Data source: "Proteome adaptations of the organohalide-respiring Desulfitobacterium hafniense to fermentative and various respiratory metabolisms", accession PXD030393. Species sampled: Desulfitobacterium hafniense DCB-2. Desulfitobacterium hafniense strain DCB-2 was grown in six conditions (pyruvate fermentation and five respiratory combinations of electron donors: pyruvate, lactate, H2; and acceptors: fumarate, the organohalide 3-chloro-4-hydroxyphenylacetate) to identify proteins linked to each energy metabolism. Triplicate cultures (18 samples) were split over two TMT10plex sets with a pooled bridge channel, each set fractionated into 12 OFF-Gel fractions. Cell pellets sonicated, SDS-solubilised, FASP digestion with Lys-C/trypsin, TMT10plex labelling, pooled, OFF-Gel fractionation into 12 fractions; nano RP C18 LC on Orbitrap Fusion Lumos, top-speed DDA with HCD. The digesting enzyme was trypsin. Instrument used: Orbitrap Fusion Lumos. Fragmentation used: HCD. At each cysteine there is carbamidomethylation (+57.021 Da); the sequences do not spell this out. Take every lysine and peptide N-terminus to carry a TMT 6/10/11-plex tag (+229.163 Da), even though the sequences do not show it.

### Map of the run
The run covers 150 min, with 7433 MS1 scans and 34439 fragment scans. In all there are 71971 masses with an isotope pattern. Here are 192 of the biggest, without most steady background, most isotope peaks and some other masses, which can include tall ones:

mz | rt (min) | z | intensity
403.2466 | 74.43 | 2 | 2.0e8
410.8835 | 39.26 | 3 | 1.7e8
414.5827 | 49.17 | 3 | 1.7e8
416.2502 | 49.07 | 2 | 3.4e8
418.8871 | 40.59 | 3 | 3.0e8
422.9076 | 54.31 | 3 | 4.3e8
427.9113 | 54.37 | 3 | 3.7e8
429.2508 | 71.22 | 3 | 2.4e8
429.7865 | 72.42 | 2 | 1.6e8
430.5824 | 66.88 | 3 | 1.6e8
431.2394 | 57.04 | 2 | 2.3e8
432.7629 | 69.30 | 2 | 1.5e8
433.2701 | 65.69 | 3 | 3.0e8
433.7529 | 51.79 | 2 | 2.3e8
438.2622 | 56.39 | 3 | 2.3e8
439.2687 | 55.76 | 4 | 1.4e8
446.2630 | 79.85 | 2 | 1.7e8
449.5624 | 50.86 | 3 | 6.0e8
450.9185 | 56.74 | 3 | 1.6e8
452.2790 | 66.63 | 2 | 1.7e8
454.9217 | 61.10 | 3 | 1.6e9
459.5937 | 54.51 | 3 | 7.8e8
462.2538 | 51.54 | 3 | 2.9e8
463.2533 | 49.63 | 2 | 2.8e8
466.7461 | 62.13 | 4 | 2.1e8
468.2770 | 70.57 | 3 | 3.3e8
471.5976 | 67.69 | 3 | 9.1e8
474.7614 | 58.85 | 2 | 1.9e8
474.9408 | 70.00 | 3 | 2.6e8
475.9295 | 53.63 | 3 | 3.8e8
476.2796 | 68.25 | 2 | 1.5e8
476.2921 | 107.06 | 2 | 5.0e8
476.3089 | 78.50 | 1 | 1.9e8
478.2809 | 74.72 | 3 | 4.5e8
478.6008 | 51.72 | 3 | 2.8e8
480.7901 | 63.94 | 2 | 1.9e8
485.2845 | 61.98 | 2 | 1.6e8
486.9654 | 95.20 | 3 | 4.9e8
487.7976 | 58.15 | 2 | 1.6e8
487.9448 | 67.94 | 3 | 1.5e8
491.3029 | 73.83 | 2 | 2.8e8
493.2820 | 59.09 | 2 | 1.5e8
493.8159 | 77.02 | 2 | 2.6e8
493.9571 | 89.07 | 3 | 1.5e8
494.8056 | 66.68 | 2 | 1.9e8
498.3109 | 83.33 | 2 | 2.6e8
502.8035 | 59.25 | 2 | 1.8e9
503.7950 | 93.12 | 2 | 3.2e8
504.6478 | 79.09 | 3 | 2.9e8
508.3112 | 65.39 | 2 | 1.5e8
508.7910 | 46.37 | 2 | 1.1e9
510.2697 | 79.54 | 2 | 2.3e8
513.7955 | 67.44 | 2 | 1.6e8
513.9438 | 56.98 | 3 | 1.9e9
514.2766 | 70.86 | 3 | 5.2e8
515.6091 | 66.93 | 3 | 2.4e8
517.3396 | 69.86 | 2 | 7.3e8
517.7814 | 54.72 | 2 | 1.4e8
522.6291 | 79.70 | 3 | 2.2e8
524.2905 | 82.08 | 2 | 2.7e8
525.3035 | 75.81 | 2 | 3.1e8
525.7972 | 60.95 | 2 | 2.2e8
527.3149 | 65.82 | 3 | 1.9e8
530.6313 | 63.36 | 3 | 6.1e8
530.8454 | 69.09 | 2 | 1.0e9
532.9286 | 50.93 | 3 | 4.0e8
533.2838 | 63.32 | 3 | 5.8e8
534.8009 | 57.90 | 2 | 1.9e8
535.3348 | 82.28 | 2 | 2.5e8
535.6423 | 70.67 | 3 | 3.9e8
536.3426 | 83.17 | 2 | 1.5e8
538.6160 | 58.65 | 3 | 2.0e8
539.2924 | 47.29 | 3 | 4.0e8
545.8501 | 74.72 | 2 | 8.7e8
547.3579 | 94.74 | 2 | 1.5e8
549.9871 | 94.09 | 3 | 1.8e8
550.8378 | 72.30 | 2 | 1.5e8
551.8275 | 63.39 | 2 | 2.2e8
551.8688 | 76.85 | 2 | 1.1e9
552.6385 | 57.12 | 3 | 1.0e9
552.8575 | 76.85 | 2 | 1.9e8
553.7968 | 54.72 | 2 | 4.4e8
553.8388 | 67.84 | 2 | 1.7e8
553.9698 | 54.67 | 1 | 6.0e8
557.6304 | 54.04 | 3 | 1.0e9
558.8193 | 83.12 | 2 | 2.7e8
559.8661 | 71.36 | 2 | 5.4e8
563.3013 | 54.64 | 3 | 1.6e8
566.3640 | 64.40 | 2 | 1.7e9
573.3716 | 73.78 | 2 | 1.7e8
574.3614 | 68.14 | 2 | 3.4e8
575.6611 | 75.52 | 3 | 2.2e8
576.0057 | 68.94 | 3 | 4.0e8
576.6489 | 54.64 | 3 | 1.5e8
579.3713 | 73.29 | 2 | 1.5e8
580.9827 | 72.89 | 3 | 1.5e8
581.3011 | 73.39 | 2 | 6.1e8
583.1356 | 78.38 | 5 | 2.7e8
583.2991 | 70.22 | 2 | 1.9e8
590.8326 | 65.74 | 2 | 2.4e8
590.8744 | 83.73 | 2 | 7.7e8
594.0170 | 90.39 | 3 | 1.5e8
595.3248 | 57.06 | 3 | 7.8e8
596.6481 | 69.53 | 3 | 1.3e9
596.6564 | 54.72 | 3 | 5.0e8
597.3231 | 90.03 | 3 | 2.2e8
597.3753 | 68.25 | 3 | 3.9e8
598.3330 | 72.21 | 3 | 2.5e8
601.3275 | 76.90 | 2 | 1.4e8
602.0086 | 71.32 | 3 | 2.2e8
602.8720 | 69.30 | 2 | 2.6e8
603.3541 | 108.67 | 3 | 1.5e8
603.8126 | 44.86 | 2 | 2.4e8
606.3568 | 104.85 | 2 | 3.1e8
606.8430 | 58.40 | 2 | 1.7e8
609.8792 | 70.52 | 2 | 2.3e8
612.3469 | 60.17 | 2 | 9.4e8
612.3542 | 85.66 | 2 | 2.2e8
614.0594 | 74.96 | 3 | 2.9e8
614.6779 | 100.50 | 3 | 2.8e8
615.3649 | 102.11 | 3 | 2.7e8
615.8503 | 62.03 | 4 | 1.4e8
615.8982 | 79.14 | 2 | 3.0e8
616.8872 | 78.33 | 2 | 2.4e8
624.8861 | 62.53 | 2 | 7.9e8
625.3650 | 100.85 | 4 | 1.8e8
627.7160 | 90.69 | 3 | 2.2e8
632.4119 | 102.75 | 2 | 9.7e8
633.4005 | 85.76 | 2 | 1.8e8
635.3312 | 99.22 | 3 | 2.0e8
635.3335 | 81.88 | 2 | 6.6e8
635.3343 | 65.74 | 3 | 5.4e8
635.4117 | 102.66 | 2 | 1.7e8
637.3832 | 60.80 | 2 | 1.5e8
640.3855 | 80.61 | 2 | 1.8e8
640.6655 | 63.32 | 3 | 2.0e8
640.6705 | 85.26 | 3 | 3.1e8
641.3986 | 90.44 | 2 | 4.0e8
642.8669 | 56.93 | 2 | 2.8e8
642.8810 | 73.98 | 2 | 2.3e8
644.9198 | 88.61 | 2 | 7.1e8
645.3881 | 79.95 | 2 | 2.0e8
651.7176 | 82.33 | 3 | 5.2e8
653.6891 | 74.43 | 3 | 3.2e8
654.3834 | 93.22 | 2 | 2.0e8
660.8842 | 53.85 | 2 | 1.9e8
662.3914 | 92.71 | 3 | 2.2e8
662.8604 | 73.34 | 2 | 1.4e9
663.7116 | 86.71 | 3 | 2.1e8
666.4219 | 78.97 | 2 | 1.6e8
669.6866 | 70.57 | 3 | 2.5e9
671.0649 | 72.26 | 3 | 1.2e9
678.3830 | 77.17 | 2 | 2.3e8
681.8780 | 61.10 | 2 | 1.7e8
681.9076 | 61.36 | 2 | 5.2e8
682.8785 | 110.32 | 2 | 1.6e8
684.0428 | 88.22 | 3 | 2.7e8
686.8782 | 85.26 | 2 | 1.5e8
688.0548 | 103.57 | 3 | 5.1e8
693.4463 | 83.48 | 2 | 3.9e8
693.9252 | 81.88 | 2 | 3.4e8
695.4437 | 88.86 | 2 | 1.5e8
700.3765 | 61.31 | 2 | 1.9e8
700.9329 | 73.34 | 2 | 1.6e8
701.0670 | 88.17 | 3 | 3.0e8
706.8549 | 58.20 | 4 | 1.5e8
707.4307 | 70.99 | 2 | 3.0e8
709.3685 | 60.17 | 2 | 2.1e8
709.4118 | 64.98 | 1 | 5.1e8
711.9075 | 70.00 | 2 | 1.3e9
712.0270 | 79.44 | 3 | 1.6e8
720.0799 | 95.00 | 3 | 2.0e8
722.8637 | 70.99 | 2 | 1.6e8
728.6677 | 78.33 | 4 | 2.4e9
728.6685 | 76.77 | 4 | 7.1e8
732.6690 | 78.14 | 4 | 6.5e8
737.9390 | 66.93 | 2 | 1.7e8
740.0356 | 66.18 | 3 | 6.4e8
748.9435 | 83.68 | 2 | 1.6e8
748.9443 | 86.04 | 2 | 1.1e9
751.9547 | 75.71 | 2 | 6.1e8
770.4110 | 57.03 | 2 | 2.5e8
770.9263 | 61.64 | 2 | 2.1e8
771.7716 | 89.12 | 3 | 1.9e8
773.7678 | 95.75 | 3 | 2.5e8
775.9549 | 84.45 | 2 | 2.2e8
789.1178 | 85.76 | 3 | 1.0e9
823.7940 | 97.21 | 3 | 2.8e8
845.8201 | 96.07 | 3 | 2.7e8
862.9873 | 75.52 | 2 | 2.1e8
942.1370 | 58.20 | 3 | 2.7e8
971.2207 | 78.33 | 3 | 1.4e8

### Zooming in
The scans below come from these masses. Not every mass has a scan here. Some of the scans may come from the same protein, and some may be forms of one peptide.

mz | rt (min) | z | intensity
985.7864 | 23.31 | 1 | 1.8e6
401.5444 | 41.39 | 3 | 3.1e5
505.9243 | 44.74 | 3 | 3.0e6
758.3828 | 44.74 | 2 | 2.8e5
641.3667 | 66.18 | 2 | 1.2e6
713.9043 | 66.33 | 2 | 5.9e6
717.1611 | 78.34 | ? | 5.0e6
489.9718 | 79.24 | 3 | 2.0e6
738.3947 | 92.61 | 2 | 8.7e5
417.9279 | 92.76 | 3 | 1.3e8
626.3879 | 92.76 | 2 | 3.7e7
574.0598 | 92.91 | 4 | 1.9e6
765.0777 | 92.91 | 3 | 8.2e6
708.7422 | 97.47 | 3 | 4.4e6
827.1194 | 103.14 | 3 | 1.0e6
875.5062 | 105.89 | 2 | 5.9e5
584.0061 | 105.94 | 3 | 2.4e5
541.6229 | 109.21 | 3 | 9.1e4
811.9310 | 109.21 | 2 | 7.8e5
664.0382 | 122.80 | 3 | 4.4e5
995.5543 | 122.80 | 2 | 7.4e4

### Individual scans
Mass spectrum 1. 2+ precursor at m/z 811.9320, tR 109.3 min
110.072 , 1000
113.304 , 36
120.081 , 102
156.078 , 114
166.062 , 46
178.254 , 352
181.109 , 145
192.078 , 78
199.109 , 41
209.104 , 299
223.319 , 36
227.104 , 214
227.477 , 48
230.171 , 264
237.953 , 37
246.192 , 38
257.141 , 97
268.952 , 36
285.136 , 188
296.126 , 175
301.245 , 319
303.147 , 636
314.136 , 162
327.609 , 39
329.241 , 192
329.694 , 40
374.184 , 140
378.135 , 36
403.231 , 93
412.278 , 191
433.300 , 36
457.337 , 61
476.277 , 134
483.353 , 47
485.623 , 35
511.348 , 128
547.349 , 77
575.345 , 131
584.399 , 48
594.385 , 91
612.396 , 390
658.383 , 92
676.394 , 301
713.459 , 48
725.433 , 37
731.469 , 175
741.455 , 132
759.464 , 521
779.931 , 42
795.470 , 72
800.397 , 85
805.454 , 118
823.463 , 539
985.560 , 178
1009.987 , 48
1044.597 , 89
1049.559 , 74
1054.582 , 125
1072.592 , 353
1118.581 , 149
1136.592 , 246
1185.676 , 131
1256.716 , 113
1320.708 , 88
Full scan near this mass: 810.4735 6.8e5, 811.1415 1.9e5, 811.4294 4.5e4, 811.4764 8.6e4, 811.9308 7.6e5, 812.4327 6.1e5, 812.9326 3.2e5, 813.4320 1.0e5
Best match: VM[Oxidation]VTFPESIAHF
Confidence: 99%
From: UDP-N-acetylglucosamine--N-acetylmuramyl-(pentapeptide) pyrophosphoryl-undecaprenol N-acetylglucosamine transferase (murG, B8FT56)
Labelled peaks:
110.072: imm(H)
120.081: imm(F)
181.109: int AH-CO
199.109: int PE-CO
209.104: int AH
227.104: int PE
230.171: whole tag
285.136: y2-H2O
296.126: int PES-H2O
301.245: a1
303.147: y2
314.136: int PES
329.241: b1
374.184: y3
412.278: b2-CH4SO
476.277: b2
511.348: b3-CH4SO
547.349: a3
575.345: b3
612.396: b4-CH4SO
658.383: b4-H2O
676.394: b4
759.464: b5-CH4SO
779.931: precursor-CH4SO^2+
795.470: a5
800.397: y7
805.454: b5-H2O
823.463: b5
985.560: b7-CH4SO
1049.559: b7
1072.592: b8-CH4SO
1118.581: b8-H2O
1136.592: b8
1185.676: b9-CH4SO
1256.716: b10-CH4SO
1320.708: b10

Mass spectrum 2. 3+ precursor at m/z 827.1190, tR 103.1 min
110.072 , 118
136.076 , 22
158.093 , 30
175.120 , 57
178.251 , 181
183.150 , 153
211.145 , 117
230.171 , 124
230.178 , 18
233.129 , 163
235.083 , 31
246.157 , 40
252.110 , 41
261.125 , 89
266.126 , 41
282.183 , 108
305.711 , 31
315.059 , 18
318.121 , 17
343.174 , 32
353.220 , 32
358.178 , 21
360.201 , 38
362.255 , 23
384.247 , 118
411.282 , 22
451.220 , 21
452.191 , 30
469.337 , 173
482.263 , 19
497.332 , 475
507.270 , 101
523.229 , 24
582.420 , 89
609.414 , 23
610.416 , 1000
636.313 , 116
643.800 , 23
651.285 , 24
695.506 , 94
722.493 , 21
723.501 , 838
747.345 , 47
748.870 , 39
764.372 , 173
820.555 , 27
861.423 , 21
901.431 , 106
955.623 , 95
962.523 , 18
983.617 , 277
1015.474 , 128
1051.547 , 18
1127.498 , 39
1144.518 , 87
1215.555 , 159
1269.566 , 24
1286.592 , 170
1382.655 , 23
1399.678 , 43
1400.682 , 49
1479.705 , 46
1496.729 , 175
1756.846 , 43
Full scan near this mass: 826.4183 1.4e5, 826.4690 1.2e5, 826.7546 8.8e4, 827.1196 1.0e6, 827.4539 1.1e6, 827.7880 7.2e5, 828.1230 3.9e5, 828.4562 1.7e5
Best match: PGILIPYPLAAENHQEFNAR
Confidence: 99%
From: UDP-N-acetylglucosamine--N-acetylmuramyl-(pentapeptide) pyrophosphoryl-undecaprenol N-acetylglucosamine transferase (murG, B8FT56)
Labelled peaks:
110.072: imm(H)
136.076: imm(Y)
158.093: y1-NH3
175.120: y1
183.150: int IP-CO
211.145: int IP
230.171: whole tag
233.129: int PY-CO
246.157: y2
252.110: int NH
261.125: int PY
266.126: int HQ
282.183: int PLA
343.174: y3-NH3
353.220: int PLAA
358.178: int PYP
360.201: y3
384.247: b2
451.220: y7^2+
452.191: int AENH
469.337: a3
482.263: int PLAAE
497.332: b3
507.270: y4
582.420: a4
610.416: b4
636.313: y5
643.800: y11^2+
695.506: a5
723.501: b5
747.345: y6-NH3
748.870: y13^2+
764.372: y6
820.555: b6
901.431: y7
955.623: a7
983.617: b7
1015.474: y8
1127.498: y9-NH3
1144.518: y9
1215.555: y10
1269.566: y11-NH3
1286.592: y11
1382.655: y12-NH3
1399.678: y12
1400.682: y12 M+1
1479.705: y13-NH3
1496.729: y13
1756.846: y15

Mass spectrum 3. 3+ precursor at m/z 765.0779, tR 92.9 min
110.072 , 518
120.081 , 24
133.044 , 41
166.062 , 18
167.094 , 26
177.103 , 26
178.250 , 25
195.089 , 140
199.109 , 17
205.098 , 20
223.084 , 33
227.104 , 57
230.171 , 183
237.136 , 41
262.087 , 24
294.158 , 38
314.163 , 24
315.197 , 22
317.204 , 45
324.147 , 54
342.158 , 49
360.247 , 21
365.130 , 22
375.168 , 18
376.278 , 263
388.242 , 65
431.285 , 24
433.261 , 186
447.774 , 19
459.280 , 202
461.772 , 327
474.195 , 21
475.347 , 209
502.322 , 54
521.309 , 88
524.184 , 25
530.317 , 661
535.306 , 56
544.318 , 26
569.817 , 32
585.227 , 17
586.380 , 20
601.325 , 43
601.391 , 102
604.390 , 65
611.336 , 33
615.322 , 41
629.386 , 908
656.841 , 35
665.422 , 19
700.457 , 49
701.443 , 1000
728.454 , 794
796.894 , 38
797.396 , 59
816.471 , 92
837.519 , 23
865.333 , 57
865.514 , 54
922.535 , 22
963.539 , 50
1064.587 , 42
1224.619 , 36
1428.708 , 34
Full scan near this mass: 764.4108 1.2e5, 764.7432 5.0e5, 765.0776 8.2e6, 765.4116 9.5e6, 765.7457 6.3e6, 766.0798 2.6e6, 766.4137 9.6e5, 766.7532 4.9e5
Best match: SAAAVVHGFCTFDPEVK
Confidence: 99%
From: Cobyrinate a,c-diamide synthase (cbiA, B8G244)
Labelled peaks:
110.072: imm(H)
120.081: imm(F)
133.044: imm(C(cam))
167.094: int HG-CO
177.103: int GF-CO
195.089: int HG
199.109: int PE-CO
205.098: int GF
227.104: int PE
230.171: whole tag
237.136: int VH
262.087: int CT
294.158: int VHG
317.204: b1
342.158: int HGF
360.247: a2
365.130: int GFC
376.278: y1
388.242: b2
431.285: a3
433.261: b7^2+
459.280: b3
461.772: b8^2+
475.347: y2
502.322: a4
524.184: int CTFD
530.317: b4
535.306: b9^2+
586.380: y3-H2O
601.391: a5
604.390: y3
615.322: b10^2+
629.386: b5
656.841: b11-H2O^2+
700.457: a6
701.443: y4
728.454: b6
796.894: b13^2+
797.396: b13^2+ M+1
816.471: y5
837.519: a7
865.514: b7
922.535: b8
963.539: y6
1064.587: y7
1224.619: y8
1428.708: y10

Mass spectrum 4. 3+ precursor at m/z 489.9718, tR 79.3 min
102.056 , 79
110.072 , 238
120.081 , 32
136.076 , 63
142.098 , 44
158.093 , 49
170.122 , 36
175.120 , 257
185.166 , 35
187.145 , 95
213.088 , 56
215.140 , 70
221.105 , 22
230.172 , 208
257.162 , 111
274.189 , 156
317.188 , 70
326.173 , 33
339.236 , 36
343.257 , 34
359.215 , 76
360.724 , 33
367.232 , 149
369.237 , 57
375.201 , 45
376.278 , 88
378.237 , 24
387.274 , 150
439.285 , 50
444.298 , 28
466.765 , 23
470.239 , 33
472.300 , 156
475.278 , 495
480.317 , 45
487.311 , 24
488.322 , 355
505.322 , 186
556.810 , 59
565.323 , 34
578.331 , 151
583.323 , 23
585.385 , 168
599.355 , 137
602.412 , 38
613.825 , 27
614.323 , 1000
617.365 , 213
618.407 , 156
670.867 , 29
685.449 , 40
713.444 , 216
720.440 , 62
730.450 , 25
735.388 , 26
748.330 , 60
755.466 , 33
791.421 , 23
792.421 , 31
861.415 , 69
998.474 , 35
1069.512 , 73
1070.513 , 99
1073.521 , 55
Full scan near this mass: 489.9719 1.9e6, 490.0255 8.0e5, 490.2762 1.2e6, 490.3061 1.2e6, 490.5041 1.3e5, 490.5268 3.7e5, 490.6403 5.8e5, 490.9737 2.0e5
Best match: EILQHLEK
Confidence: 99%
From: Serine protease (Dhaf_3307, B8G2H5)
Labelled peaks:
102.056: imm(E)
110.072: imm(H)
230.172: whole tag
359.215: b1
376.278: y1
378.237: y4^2+
472.300: b2
487.311: y2-H2O
505.322: y2
585.385: b3
618.407: y3
685.449: a4
713.444: b4
755.466: y4

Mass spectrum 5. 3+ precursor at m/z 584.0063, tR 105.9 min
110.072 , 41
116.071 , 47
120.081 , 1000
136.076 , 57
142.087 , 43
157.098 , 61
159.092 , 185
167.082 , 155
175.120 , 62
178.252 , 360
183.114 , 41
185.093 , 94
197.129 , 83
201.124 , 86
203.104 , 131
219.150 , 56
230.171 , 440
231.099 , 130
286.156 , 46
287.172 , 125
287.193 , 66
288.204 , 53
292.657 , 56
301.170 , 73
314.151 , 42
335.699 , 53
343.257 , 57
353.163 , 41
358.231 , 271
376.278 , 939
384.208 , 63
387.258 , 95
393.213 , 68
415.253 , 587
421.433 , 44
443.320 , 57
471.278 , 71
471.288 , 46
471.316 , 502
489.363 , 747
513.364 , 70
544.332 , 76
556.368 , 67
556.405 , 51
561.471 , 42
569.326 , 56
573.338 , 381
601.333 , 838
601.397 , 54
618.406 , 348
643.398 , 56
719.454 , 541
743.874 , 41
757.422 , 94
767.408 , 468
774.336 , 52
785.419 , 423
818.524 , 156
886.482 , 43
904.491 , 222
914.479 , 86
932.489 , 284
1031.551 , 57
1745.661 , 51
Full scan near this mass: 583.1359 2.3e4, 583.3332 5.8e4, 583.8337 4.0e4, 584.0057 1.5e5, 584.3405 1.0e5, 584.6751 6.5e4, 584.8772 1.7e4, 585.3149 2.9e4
Best match: GQWPSFVTEIK
Confidence: 99%
From: Sulfite reductase, dissimilatory-type alpha subunit (Dhaf_0252, B8G0Q1)
Labelled peaks:
120.081: imm(F)
157.098: int PS-CO
159.092: imm(W)
167.082: int PS-H2O
183.114: int VT-H2O
185.093: int PS
201.124: int VT
203.104: int TE-CO
230.171: whole tag
231.099: int TE
287.193: b1
376.278: y1
387.258: a2
415.253: b2
489.363: y2
573.338: a3
601.333: b3
618.406: y3
719.454: y4
757.422: a5
767.408: b5-H2O
785.419: b5
818.524: y5
904.491: a6
914.479: b6-H2O
932.489: b6
1031.551: b7

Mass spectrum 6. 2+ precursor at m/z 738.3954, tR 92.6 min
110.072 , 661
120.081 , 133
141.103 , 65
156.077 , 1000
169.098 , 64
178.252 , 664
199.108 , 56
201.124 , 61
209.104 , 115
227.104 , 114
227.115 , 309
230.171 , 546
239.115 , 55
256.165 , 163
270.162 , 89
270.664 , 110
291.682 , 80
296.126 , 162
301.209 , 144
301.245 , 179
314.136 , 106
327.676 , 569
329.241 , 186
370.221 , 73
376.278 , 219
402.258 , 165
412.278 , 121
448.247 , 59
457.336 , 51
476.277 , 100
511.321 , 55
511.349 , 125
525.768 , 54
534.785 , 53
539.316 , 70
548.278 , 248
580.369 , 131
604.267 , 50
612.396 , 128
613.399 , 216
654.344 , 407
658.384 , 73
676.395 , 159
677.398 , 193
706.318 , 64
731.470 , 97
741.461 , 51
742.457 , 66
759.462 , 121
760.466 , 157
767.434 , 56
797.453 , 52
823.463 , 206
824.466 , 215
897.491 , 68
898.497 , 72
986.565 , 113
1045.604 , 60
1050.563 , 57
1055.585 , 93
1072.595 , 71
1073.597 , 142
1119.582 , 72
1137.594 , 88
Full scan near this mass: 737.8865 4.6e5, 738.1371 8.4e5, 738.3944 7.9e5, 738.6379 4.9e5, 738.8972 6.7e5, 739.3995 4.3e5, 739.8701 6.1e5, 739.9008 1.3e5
Against scan 1, the neutral mass is about 147.07 Da lighter. The peaks in common include scan 1's b1, b2, b4 and b5. Moved by the same mass: scan 1's y2 to 156.077 (y1 here), y3 to 227.115 (y2 here).
Best match: VM[Oxidation]VTFPESIAH
Confidence: 99%
From: UDP-N-acetylglucosamine--N-acetylmuramyl-(pentapeptide) pyrophosphoryl-undecaprenol N-acetylglucosamine transferase (murG, B8FT56)
Labelled peaks:
110.072: imm(H)
120.081: imm(F)
156.077: y1
209.104: y2-H2O
227.115: y2
230.171: whole tag
296.126: int PES-H2O
301.245: a1
314.136: int PES
329.241: b1
412.278: b2-CH4SO
476.277: b2
511.349: b3-CH4SO
612.396: b4-CH4SO
658.384: b4-H2O
676.395: b4
759.462: b5-CH4SO
823.463: b5
824.466: b5 M+1
1072.595: b8-CH4SO

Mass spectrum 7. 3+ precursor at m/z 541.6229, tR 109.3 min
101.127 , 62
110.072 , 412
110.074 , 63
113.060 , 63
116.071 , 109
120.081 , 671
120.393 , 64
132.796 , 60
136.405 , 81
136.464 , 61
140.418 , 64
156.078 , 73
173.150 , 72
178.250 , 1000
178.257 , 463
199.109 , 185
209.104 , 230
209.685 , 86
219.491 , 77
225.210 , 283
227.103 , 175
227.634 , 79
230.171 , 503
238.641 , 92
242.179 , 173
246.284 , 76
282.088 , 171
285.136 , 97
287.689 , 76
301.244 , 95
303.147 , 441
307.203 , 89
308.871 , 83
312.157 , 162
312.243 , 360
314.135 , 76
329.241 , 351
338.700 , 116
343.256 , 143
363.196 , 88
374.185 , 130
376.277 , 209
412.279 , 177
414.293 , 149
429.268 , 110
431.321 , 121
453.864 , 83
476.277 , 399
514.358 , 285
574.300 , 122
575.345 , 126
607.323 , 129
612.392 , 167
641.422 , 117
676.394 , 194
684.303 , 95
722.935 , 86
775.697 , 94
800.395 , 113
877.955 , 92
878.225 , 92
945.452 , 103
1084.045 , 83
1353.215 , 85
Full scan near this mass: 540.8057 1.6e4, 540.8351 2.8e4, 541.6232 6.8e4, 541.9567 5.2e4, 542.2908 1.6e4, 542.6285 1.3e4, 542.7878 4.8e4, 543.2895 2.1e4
The same neutral mass as scan 1, at another charge and at about the same time. The peaks in common include that scan's b1, b2, b3, b4, y2, y3 and y7.
Best match: VM[Oxidation]VTFPESIAHF
Confidence: 99%
From: UDP-N-acetylglucosamine--N-acetylmuramyl-(pentapeptide) pyrophosphoryl-undecaprenol N-acetylglucosamine transferase (murG, B8FT56)
Labelled peaks:
110.072: imm(H)
120.081: imm(F)
230.171: whole tag
285.136: y2-H2O
301.244: a1
303.147: y2
314.135: int PES
329.241: b1
374.185: y3
412.279: b2-CH4SO
476.277: b2
574.300: y5
575.345: b3
612.392: b4-CH4SO
676.394: b4
800.395: y7

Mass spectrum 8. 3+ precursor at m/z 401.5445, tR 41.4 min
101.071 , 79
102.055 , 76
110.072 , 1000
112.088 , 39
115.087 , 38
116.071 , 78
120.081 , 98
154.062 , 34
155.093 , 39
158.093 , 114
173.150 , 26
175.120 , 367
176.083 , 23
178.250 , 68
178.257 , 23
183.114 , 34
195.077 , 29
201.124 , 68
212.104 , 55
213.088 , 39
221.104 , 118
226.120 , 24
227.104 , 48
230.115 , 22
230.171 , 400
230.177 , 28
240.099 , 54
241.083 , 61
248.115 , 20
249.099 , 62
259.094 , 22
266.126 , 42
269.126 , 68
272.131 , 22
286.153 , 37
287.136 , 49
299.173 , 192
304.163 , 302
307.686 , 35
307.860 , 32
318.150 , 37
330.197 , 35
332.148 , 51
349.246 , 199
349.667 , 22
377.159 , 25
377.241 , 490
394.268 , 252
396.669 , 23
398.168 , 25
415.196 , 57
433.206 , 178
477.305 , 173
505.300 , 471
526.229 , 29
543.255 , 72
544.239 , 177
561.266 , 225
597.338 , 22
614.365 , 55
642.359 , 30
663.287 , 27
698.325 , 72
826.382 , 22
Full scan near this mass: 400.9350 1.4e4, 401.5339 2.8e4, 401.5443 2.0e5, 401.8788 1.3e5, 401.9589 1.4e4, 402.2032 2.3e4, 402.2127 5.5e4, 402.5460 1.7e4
Best match: FQHQEER
Confidence: 99%
From: RNA polymerase, sigma 54 subunit, RpoN (Dhaf_4719, B8FXW3)
Labelled peaks:
101.071: imm(Q)
102.055: imm(E)
110.072: imm(H)
112.088: imm(R-NH3)
120.081: imm(F)
158.093: y1-NH3
175.120: y1
230.171: whole tag
241.083: int EE-H2O
259.094: int EE
266.126: int QH
272.131: y4-H2O^2+
286.153: y2-H2O
287.136: y2-NH3
304.163: y2
349.246: a1
349.667: y5^2+
377.241: b1
415.196: y3-H2O
433.206: y3
477.305: a2
505.300: b2
543.255: y4-H2O
544.239: y4-NH3
561.266: y4
614.365: a3
642.359: b3
698.325: y5
826.382: y6

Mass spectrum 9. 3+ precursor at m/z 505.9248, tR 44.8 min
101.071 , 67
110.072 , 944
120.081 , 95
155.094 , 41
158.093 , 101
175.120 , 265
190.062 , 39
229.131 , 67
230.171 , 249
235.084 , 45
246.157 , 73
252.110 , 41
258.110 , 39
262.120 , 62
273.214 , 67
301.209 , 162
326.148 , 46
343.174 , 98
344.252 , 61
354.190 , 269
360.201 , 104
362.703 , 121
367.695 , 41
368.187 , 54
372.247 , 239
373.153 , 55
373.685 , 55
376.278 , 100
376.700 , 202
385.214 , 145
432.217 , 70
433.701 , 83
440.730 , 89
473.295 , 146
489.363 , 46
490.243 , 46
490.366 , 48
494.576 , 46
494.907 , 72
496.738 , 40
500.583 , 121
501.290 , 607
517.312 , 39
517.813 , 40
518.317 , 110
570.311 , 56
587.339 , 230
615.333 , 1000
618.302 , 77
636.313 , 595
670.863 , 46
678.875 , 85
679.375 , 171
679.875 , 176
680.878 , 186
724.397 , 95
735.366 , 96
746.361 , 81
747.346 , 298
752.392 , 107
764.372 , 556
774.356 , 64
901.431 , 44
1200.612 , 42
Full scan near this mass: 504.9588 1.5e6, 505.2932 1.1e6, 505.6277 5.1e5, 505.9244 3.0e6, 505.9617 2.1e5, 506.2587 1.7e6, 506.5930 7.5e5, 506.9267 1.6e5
Compared with scan 2, this peptide measures about 963.58 Da lighter. Shared peaks include that scan's y1, y2, y3, y5, y6 and y7.
Best match: AAENHQEFNAR
Confidence: 99%
From: UDP-N-acetylglucosamine--N-acetylmuramyl-(pentapeptide) pyrophosphoryl-undecaprenol N-acetylglucosamine transferase (murG, B8FT56)
Labelled peaks:
101.071: imm(Q)
110.072: imm(H)
120.081: imm(F)
158.093: y1-NH3
175.120: y1
229.131: y2-NH3
230.171: whole tag
246.157: y2
252.110: int NH
258.110: int QE
262.120: int FN
273.214: a1
301.209: b1
343.174: y3-NH3
344.252: a2
360.201: y3
367.695: b5-H2O^2+
368.187: b5-NH3^2+
372.247: b2
373.685: y6-H2O^2+
376.700: b5^2+
432.217: b6-NH3^2+
440.730: b6^2+
473.295: a3
490.243: y4-NH3
496.738: b7-NH3^2+
501.290: b3
587.339: a4
615.333: b4
618.302: y5-H2O
636.313: y5
724.397: a5
735.366: b5-NH3
746.361: y6-H2O
747.346: y6-NH3
752.392: b5
764.372: y6
901.431: y7

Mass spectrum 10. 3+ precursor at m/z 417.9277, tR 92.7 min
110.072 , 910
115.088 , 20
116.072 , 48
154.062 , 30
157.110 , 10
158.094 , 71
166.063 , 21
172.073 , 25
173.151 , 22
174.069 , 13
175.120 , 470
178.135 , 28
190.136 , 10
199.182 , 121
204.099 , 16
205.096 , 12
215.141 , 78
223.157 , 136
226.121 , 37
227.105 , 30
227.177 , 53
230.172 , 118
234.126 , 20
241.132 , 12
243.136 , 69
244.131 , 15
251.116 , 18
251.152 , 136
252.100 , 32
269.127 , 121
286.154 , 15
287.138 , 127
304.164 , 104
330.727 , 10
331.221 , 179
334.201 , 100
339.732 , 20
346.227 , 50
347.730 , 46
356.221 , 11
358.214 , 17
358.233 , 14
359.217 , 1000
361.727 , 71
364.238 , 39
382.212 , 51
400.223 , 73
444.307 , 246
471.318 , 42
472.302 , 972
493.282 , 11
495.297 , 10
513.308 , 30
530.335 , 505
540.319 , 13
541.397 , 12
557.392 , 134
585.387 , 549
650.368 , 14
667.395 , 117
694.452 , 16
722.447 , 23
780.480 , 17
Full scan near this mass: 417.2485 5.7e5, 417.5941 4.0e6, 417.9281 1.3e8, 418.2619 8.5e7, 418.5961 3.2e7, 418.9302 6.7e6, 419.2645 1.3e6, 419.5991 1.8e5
Best match: ELLHLLER
Confidence: 99%
From: Sulfite reductase, dissimilatory-type alpha subunit (Dhaf_0252, B8G0Q1)
Labelled peaks:
110.072: imm(H)
157.110: y1-H2O
158.094: y1-NH3
175.120: y1
199.182: int LL-CO
215.141: int LE-CO
223.157: int LH-CO
227.177: int LL
230.172: whole tag
243.136: int LE
251.152: int LH
286.154: y2-H2O
287.138: y2-NH3
304.164: y2
331.221: a1
334.201: y5^2+
356.221: int LLE
359.217: b1
361.727: b4^2+
364.238: int LLH
400.223: y3-NH3
444.307: a2
472.302: b2
493.282: int HLLE
513.308: y4-NH3
530.335: y4
557.392: a3
585.387: b3
650.368: y5-NH3
667.395: y5
694.452: a4
722.447: b4
780.480: y6

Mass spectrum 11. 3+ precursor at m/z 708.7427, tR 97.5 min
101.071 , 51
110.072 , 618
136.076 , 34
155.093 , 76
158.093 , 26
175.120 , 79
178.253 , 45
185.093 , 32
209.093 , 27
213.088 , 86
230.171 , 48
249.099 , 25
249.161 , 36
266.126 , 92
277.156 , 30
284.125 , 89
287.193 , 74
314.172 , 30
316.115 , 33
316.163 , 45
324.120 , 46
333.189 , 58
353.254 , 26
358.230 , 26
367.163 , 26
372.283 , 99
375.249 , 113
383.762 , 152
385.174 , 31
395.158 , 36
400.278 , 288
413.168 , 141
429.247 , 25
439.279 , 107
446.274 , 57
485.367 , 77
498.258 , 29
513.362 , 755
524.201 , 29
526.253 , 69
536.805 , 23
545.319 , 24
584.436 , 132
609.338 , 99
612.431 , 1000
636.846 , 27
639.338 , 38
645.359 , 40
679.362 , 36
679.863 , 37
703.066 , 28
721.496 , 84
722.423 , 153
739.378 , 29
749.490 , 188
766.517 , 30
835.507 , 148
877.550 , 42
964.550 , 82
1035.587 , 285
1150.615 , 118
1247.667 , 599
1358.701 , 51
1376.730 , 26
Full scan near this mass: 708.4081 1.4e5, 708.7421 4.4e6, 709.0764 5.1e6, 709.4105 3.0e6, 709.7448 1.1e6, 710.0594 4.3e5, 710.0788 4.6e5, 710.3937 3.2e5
Best match: GILVHQPDAEILYIGTR
Confidence: 99%
From: UDP-N-acetylglucosamine--N-acetylmuramyl-(pentapeptide) pyrophosphoryl-undecaprenol N-acetylglucosamine transferase (murG, B8FT56)
Labelled peaks:
101.071: imm(Q)
110.072: imm(H)
136.076: imm(Y)
158.093: y1-NH3
175.120: y1
185.093: int PD-CO
213.088: int PD
230.171: whole tag
249.161: int LY-CO
266.126: int HQ
277.156: int LY
284.125: int PDA
287.193: b1
314.172: int AEI
316.115: int DAE
316.163: y3-NH3
333.189: y3
372.283: a2
375.249: b5^2+
400.278: b2
413.168: int PDAE
429.247: y4-NH3
439.279: b6^2+
446.274: y4
485.367: a3
513.362: b3
526.253: int PDAEI
536.805: b8-NH3^2+
545.319: b8^2+
584.436: a4
609.338: y5
612.431: b4
636.846: b10-NH3^2+
639.338: int PDAEIL
645.359: b10^2+
679.362: y12-H2O^2+
679.863: y12-H2O^2+ M+1
703.066: precursor-NH3^3+
721.496: a5
722.423: y6
749.490: b5
835.507: y7
877.550: b6
964.550: y8
1035.587: y9
1150.615: y10
1247.667: y11
1358.701: y12-NH3

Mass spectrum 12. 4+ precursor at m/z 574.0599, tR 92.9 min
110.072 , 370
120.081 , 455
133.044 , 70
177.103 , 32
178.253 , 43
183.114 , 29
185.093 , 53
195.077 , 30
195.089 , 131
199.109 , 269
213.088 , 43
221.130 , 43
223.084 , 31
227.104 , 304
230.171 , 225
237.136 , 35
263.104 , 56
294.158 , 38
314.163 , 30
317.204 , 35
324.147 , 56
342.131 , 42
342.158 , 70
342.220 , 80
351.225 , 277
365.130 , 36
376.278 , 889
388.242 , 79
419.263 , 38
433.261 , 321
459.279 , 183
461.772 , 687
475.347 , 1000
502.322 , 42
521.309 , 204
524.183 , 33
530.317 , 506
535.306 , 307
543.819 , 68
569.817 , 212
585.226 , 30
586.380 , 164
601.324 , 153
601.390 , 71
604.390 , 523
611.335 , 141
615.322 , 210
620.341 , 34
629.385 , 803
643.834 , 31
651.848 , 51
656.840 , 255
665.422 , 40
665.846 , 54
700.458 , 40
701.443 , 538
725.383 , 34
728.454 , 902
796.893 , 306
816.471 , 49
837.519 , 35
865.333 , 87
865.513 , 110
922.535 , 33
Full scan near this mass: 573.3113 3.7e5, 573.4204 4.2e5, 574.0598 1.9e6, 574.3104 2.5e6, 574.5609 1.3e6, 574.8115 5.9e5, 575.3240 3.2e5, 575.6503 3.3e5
Same neutral mass as scan 3, in a different charge state and at about the same time. Recurring here: that scan's b9^2+, b10^2+, b13^2+, y1, y2, y3, y4 and y5.
Best match: SAAAVVHGFCTFDPEVK
Confidence: 99%
From: Cobyrinate a,c-diamide synthase (cbiA, B8G244)
Labelled peaks:
110.072: imm(H)
120.081: imm(F)
133.044: imm(C(cam))
185.093: int DP-CO
195.089: int HG
199.109: int PE-CO
213.088: int DP
227.104: int PE
230.171: whole tag
237.136: int VH
263.104: int FD
294.158: int VHG
317.204: b1
342.131: int DPE
342.158: int HGF
342.220: y4-H2O^2+
351.225: y4^2+
365.130: int GFC
376.278: y1
388.242: b2
433.261: b7^2+
459.279: b3
461.772: b8^2+
475.347: y2
502.322: a4
524.183: int CTFD
530.317: b4
535.306: b9^2+
586.380: y3-H2O
601.390: a5
604.390: y3
615.322: b10^2+
629.385: b5
656.840: b11-H2O^2+
665.846: b11^2+
700.458: a6
701.443: y4
728.454: b6
796.893: b13^2+
816.471: y5
837.519: a7
865.513: b7
922.535: b8

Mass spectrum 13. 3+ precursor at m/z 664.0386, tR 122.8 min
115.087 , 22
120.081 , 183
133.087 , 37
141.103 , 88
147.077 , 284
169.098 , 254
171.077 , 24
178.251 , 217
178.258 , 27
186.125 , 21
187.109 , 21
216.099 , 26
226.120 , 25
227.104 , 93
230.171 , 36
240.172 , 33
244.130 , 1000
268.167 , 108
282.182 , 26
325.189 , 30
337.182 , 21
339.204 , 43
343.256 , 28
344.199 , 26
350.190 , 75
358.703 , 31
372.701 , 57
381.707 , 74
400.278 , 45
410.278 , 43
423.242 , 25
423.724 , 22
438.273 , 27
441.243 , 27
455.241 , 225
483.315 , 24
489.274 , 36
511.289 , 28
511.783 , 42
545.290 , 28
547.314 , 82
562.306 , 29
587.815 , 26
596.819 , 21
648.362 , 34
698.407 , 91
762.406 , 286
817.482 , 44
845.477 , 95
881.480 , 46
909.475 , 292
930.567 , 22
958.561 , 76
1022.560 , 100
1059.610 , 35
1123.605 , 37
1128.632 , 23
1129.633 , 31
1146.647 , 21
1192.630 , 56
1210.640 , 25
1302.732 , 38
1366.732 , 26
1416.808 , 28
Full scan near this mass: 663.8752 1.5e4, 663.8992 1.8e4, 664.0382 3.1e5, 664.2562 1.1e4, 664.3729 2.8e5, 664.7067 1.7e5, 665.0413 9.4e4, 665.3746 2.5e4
Best match: LGM[Oxidation]TNFLTSVGLPAVPQ
Confidence: 99%
From: Sulfite reductase, dissimilatory-type alpha subunit (Dhaf_0252, B8G0Q1)
Labelled peaks:
120.081: imm(F)
141.103: int PA-CO
147.077: y1
169.098: int PA
187.109: int SV
216.099: int TN
226.120: y2-H2O
227.104: y2-NH3
230.171: whole tag
244.130: y2
268.167: int GLP
282.182: int LPA
325.189: y3-H2O
339.204: int GLPA
343.256: b1
400.278: b2
483.315: b3-CH4SO
511.289: y5
547.314: b3
648.362: b4
698.407: b5-CH4SO
762.406: b5
845.477: b6-CH4SO
881.480: a6
909.475: b6
958.561: b7-CH4SO
1022.560: b7
1059.610: b8-CH4SO
1123.605: b8
1146.647: b9-CH4SO
1192.630: b9-H2O
1210.640: b9
1302.732: b11-CH4SO
1366.732: b11

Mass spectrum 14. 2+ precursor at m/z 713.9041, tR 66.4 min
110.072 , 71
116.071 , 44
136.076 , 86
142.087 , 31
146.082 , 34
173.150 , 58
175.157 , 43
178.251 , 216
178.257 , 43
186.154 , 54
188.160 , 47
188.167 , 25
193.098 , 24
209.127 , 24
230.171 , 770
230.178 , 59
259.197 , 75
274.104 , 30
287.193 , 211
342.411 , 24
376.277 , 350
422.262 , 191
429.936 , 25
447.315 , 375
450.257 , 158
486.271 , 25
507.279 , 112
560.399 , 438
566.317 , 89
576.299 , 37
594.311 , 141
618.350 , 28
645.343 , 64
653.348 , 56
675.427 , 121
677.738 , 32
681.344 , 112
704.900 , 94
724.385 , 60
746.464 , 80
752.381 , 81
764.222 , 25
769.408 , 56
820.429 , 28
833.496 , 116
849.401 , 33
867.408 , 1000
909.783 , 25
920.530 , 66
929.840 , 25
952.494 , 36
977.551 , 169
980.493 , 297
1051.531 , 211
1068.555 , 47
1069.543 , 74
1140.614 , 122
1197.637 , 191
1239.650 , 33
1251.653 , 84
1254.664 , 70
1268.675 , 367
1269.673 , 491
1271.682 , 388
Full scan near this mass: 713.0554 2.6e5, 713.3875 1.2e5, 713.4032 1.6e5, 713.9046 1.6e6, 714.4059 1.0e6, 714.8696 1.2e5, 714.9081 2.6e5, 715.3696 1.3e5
Best match: GYGSSADIAK
Confidence: 99%
From: Cobyrinate a,c-diamide synthase (cbiA, B8G244)
Labelled peaks:
136.076: imm(Y)
230.171: whole tag
259.197: a1
274.104: int SAD
287.193: b1
376.277: y1
422.262: a2
447.315: y2
450.257: b2
507.279: b3
560.399: y3
566.317: a4
576.299: b4-H2O
594.311: b4
653.348: a5
675.427: y4
681.344: b5
704.900: precursor-H2O^2+
724.385: a6
746.464: y5
752.381: b6
833.496: y6
849.401: b7-H2O
867.408: b7
920.530: y7
952.494: a8
977.551: y8
980.493: b8
1051.531: b9
1140.614: y9

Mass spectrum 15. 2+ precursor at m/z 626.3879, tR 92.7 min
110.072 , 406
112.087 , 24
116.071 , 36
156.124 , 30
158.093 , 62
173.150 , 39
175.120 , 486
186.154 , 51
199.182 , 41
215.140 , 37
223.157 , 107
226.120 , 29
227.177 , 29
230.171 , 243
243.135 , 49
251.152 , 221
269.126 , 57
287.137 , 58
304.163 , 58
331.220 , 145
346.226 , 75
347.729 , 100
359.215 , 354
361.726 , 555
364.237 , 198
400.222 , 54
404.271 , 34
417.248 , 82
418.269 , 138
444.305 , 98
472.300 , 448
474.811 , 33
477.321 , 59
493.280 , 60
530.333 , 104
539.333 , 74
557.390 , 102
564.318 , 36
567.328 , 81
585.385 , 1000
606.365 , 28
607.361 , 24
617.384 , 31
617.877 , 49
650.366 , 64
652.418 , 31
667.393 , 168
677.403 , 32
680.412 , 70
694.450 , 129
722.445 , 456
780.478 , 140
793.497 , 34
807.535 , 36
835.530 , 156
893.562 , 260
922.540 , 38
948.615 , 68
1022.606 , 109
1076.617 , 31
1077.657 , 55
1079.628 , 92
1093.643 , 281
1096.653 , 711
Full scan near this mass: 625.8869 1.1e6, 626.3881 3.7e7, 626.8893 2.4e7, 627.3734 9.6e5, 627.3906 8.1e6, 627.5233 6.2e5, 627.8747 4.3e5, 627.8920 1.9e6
Same neutral mass as scan 10, in a different charge state and at about the same time. The peaks in common include that scan's b3, b4, b4^2+, y1, y2, y4, y5 and y6.
Best match: ELLHLLER
Confidence: 99%
From: Sulfite reductase, dissimilatory-type alpha subunit (Dhaf_0252, B8G0Q1)
Labelled peaks:
110.072: imm(H)
112.087: imm(R-NH3)
158.093: y1-NH3
175.120: y1
199.182: int LL-CO
215.140: int LE-CO
223.157: int LH-CO
227.177: int LL
230.171: whole tag
243.135: int LE
251.152: int LH
287.137: y2-NH3
304.163: y2
331.220: a1
359.215: b1
361.726: b4^2+
364.237: int LLH
400.222: y3-NH3
417.248: y3
418.269: b5^2+
444.305: a2
472.300: b2
474.811: b6^2+
477.321: int LLHL
493.280: int HLLE
530.333: y4
539.333: b7^2+
557.390: a3
585.385: b3
617.384: precursor-H2O^2+
617.877: precursor-NH3^2+
650.366: y5-NH3
667.393: y5
694.450: a4
722.445: b4
780.478: y6
807.535: a5
835.530: b5
893.562: y7
948.615: b6
1077.657: b7

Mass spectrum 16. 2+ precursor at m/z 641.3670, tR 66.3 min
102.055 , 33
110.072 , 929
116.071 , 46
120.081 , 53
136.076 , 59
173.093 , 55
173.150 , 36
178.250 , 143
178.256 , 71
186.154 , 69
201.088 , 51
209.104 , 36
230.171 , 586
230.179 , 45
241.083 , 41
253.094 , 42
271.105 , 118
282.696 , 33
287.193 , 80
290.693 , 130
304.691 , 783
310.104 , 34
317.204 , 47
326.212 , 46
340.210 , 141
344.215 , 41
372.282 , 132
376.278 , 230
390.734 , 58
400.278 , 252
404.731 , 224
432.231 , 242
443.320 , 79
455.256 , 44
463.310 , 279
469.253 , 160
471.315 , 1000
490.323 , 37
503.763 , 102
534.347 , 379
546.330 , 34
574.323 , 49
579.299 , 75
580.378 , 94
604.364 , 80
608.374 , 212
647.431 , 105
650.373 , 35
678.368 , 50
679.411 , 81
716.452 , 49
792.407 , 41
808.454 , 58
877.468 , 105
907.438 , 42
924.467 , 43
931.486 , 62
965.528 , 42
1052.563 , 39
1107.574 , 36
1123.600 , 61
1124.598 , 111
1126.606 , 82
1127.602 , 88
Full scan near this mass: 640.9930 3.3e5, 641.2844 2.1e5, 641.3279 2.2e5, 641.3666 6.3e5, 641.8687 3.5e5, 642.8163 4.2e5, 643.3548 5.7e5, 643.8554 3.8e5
Best match: SDFVNNK
Confidence: 90%
From: Polyprenyl synthetase (DSY0159, Q251U4)
Labelled peaks:
120.081: imm(F)
230.171: whole tag
317.204: b1
376.278: y1
432.231: b2
490.323: y2
579.299: b3
604.364: y3
650.373: a4
678.368: b4
792.407: b5
965.528: y6

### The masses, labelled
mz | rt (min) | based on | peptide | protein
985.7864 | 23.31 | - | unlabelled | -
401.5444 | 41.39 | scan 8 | FQHQEER | RNA polymerase, sigma 54 subunit, RpoN (B8FXW3)
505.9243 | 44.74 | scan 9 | AAENHQEFNAR | murG
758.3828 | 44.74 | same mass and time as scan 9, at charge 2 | AAENHQEFNAR | murG
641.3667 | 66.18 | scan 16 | SDFVNNK | Polyprenyl synthetase (Q251U4)
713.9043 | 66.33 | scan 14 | GYGSSADIAK | cbiA
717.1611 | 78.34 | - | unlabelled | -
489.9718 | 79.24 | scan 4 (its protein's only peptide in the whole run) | EILQHLEK | Serine protease (B8G2H5) (rests on one peptide)
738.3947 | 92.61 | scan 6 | VM[Oxidation]VTFPESIAH | murG
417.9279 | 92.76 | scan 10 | ELLHLLER | Sulfite reductase, dissimilatory-type alpha subunit (B8G0Q1)
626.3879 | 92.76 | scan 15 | ELLHLLER | Sulfite reductase, dissimilatory-type alpha subunit (B8G0Q1)
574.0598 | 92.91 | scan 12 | SAAAVVHGFCTFDPEVK | cbiA
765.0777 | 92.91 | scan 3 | SAAAVVHGFCTFDPEVK | cbiA
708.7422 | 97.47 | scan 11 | GILVHQPDAEILYIGTR | murG
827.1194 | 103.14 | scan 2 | PGILIPYPLAAENHQEFNAR | murG
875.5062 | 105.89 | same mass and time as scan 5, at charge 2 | GQWPSFVTEIK | Sulfite reductase, dissimilatory-type alpha subunit (B8G0Q1)
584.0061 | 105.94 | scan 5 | GQWPSFVTEIK | Sulfite reductase, dissimilatory-type alpha subunit (B8G0Q1)
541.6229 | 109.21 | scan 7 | VM[Oxidation]VTFPESIAHF | murG
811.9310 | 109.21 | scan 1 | VM[Oxidation]VTFPESIAHF | murG
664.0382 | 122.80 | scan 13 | LGM[Oxidation]TNFLTSVGLPAVPQ | Sulfite reductase, dissimilatory-type alpha subunit (B8G0Q1)
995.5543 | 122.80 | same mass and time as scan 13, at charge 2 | LGM[Oxidation]TNFLTSVGLPAVPQ | Sulfite reductase, dissimilatory-type alpha subunit (B8G0Q1)

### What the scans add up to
- Scans 1, 2, 6, 7, 9 and 11: 5 peptides of UDP-N-acetylglucosamine--N-acetylmuramyl-(pentapeptide) pyrophosphoryl-undecaprenol N-acetylglucosamine transferase (murG, B8FT56). These scans cover residues 23-39, 141-152 and 286-305 of its 369 residues.
- Scans 3, 12 and 14: 2 peptides of Cobyrinate a,c-diamide synthase (cbiA, B8G244). These scans cover residues 103-112 and 130-146 of its 488 residues.
- Scans 5, 10, 13 and 15: 3 peptides of Sulfite reductase, dissimilatory-type alpha subunit (Dhaf_0252, B8G0Q1). These scans cover residues 15-25, 36-43 and 361-377 of its 397 residues.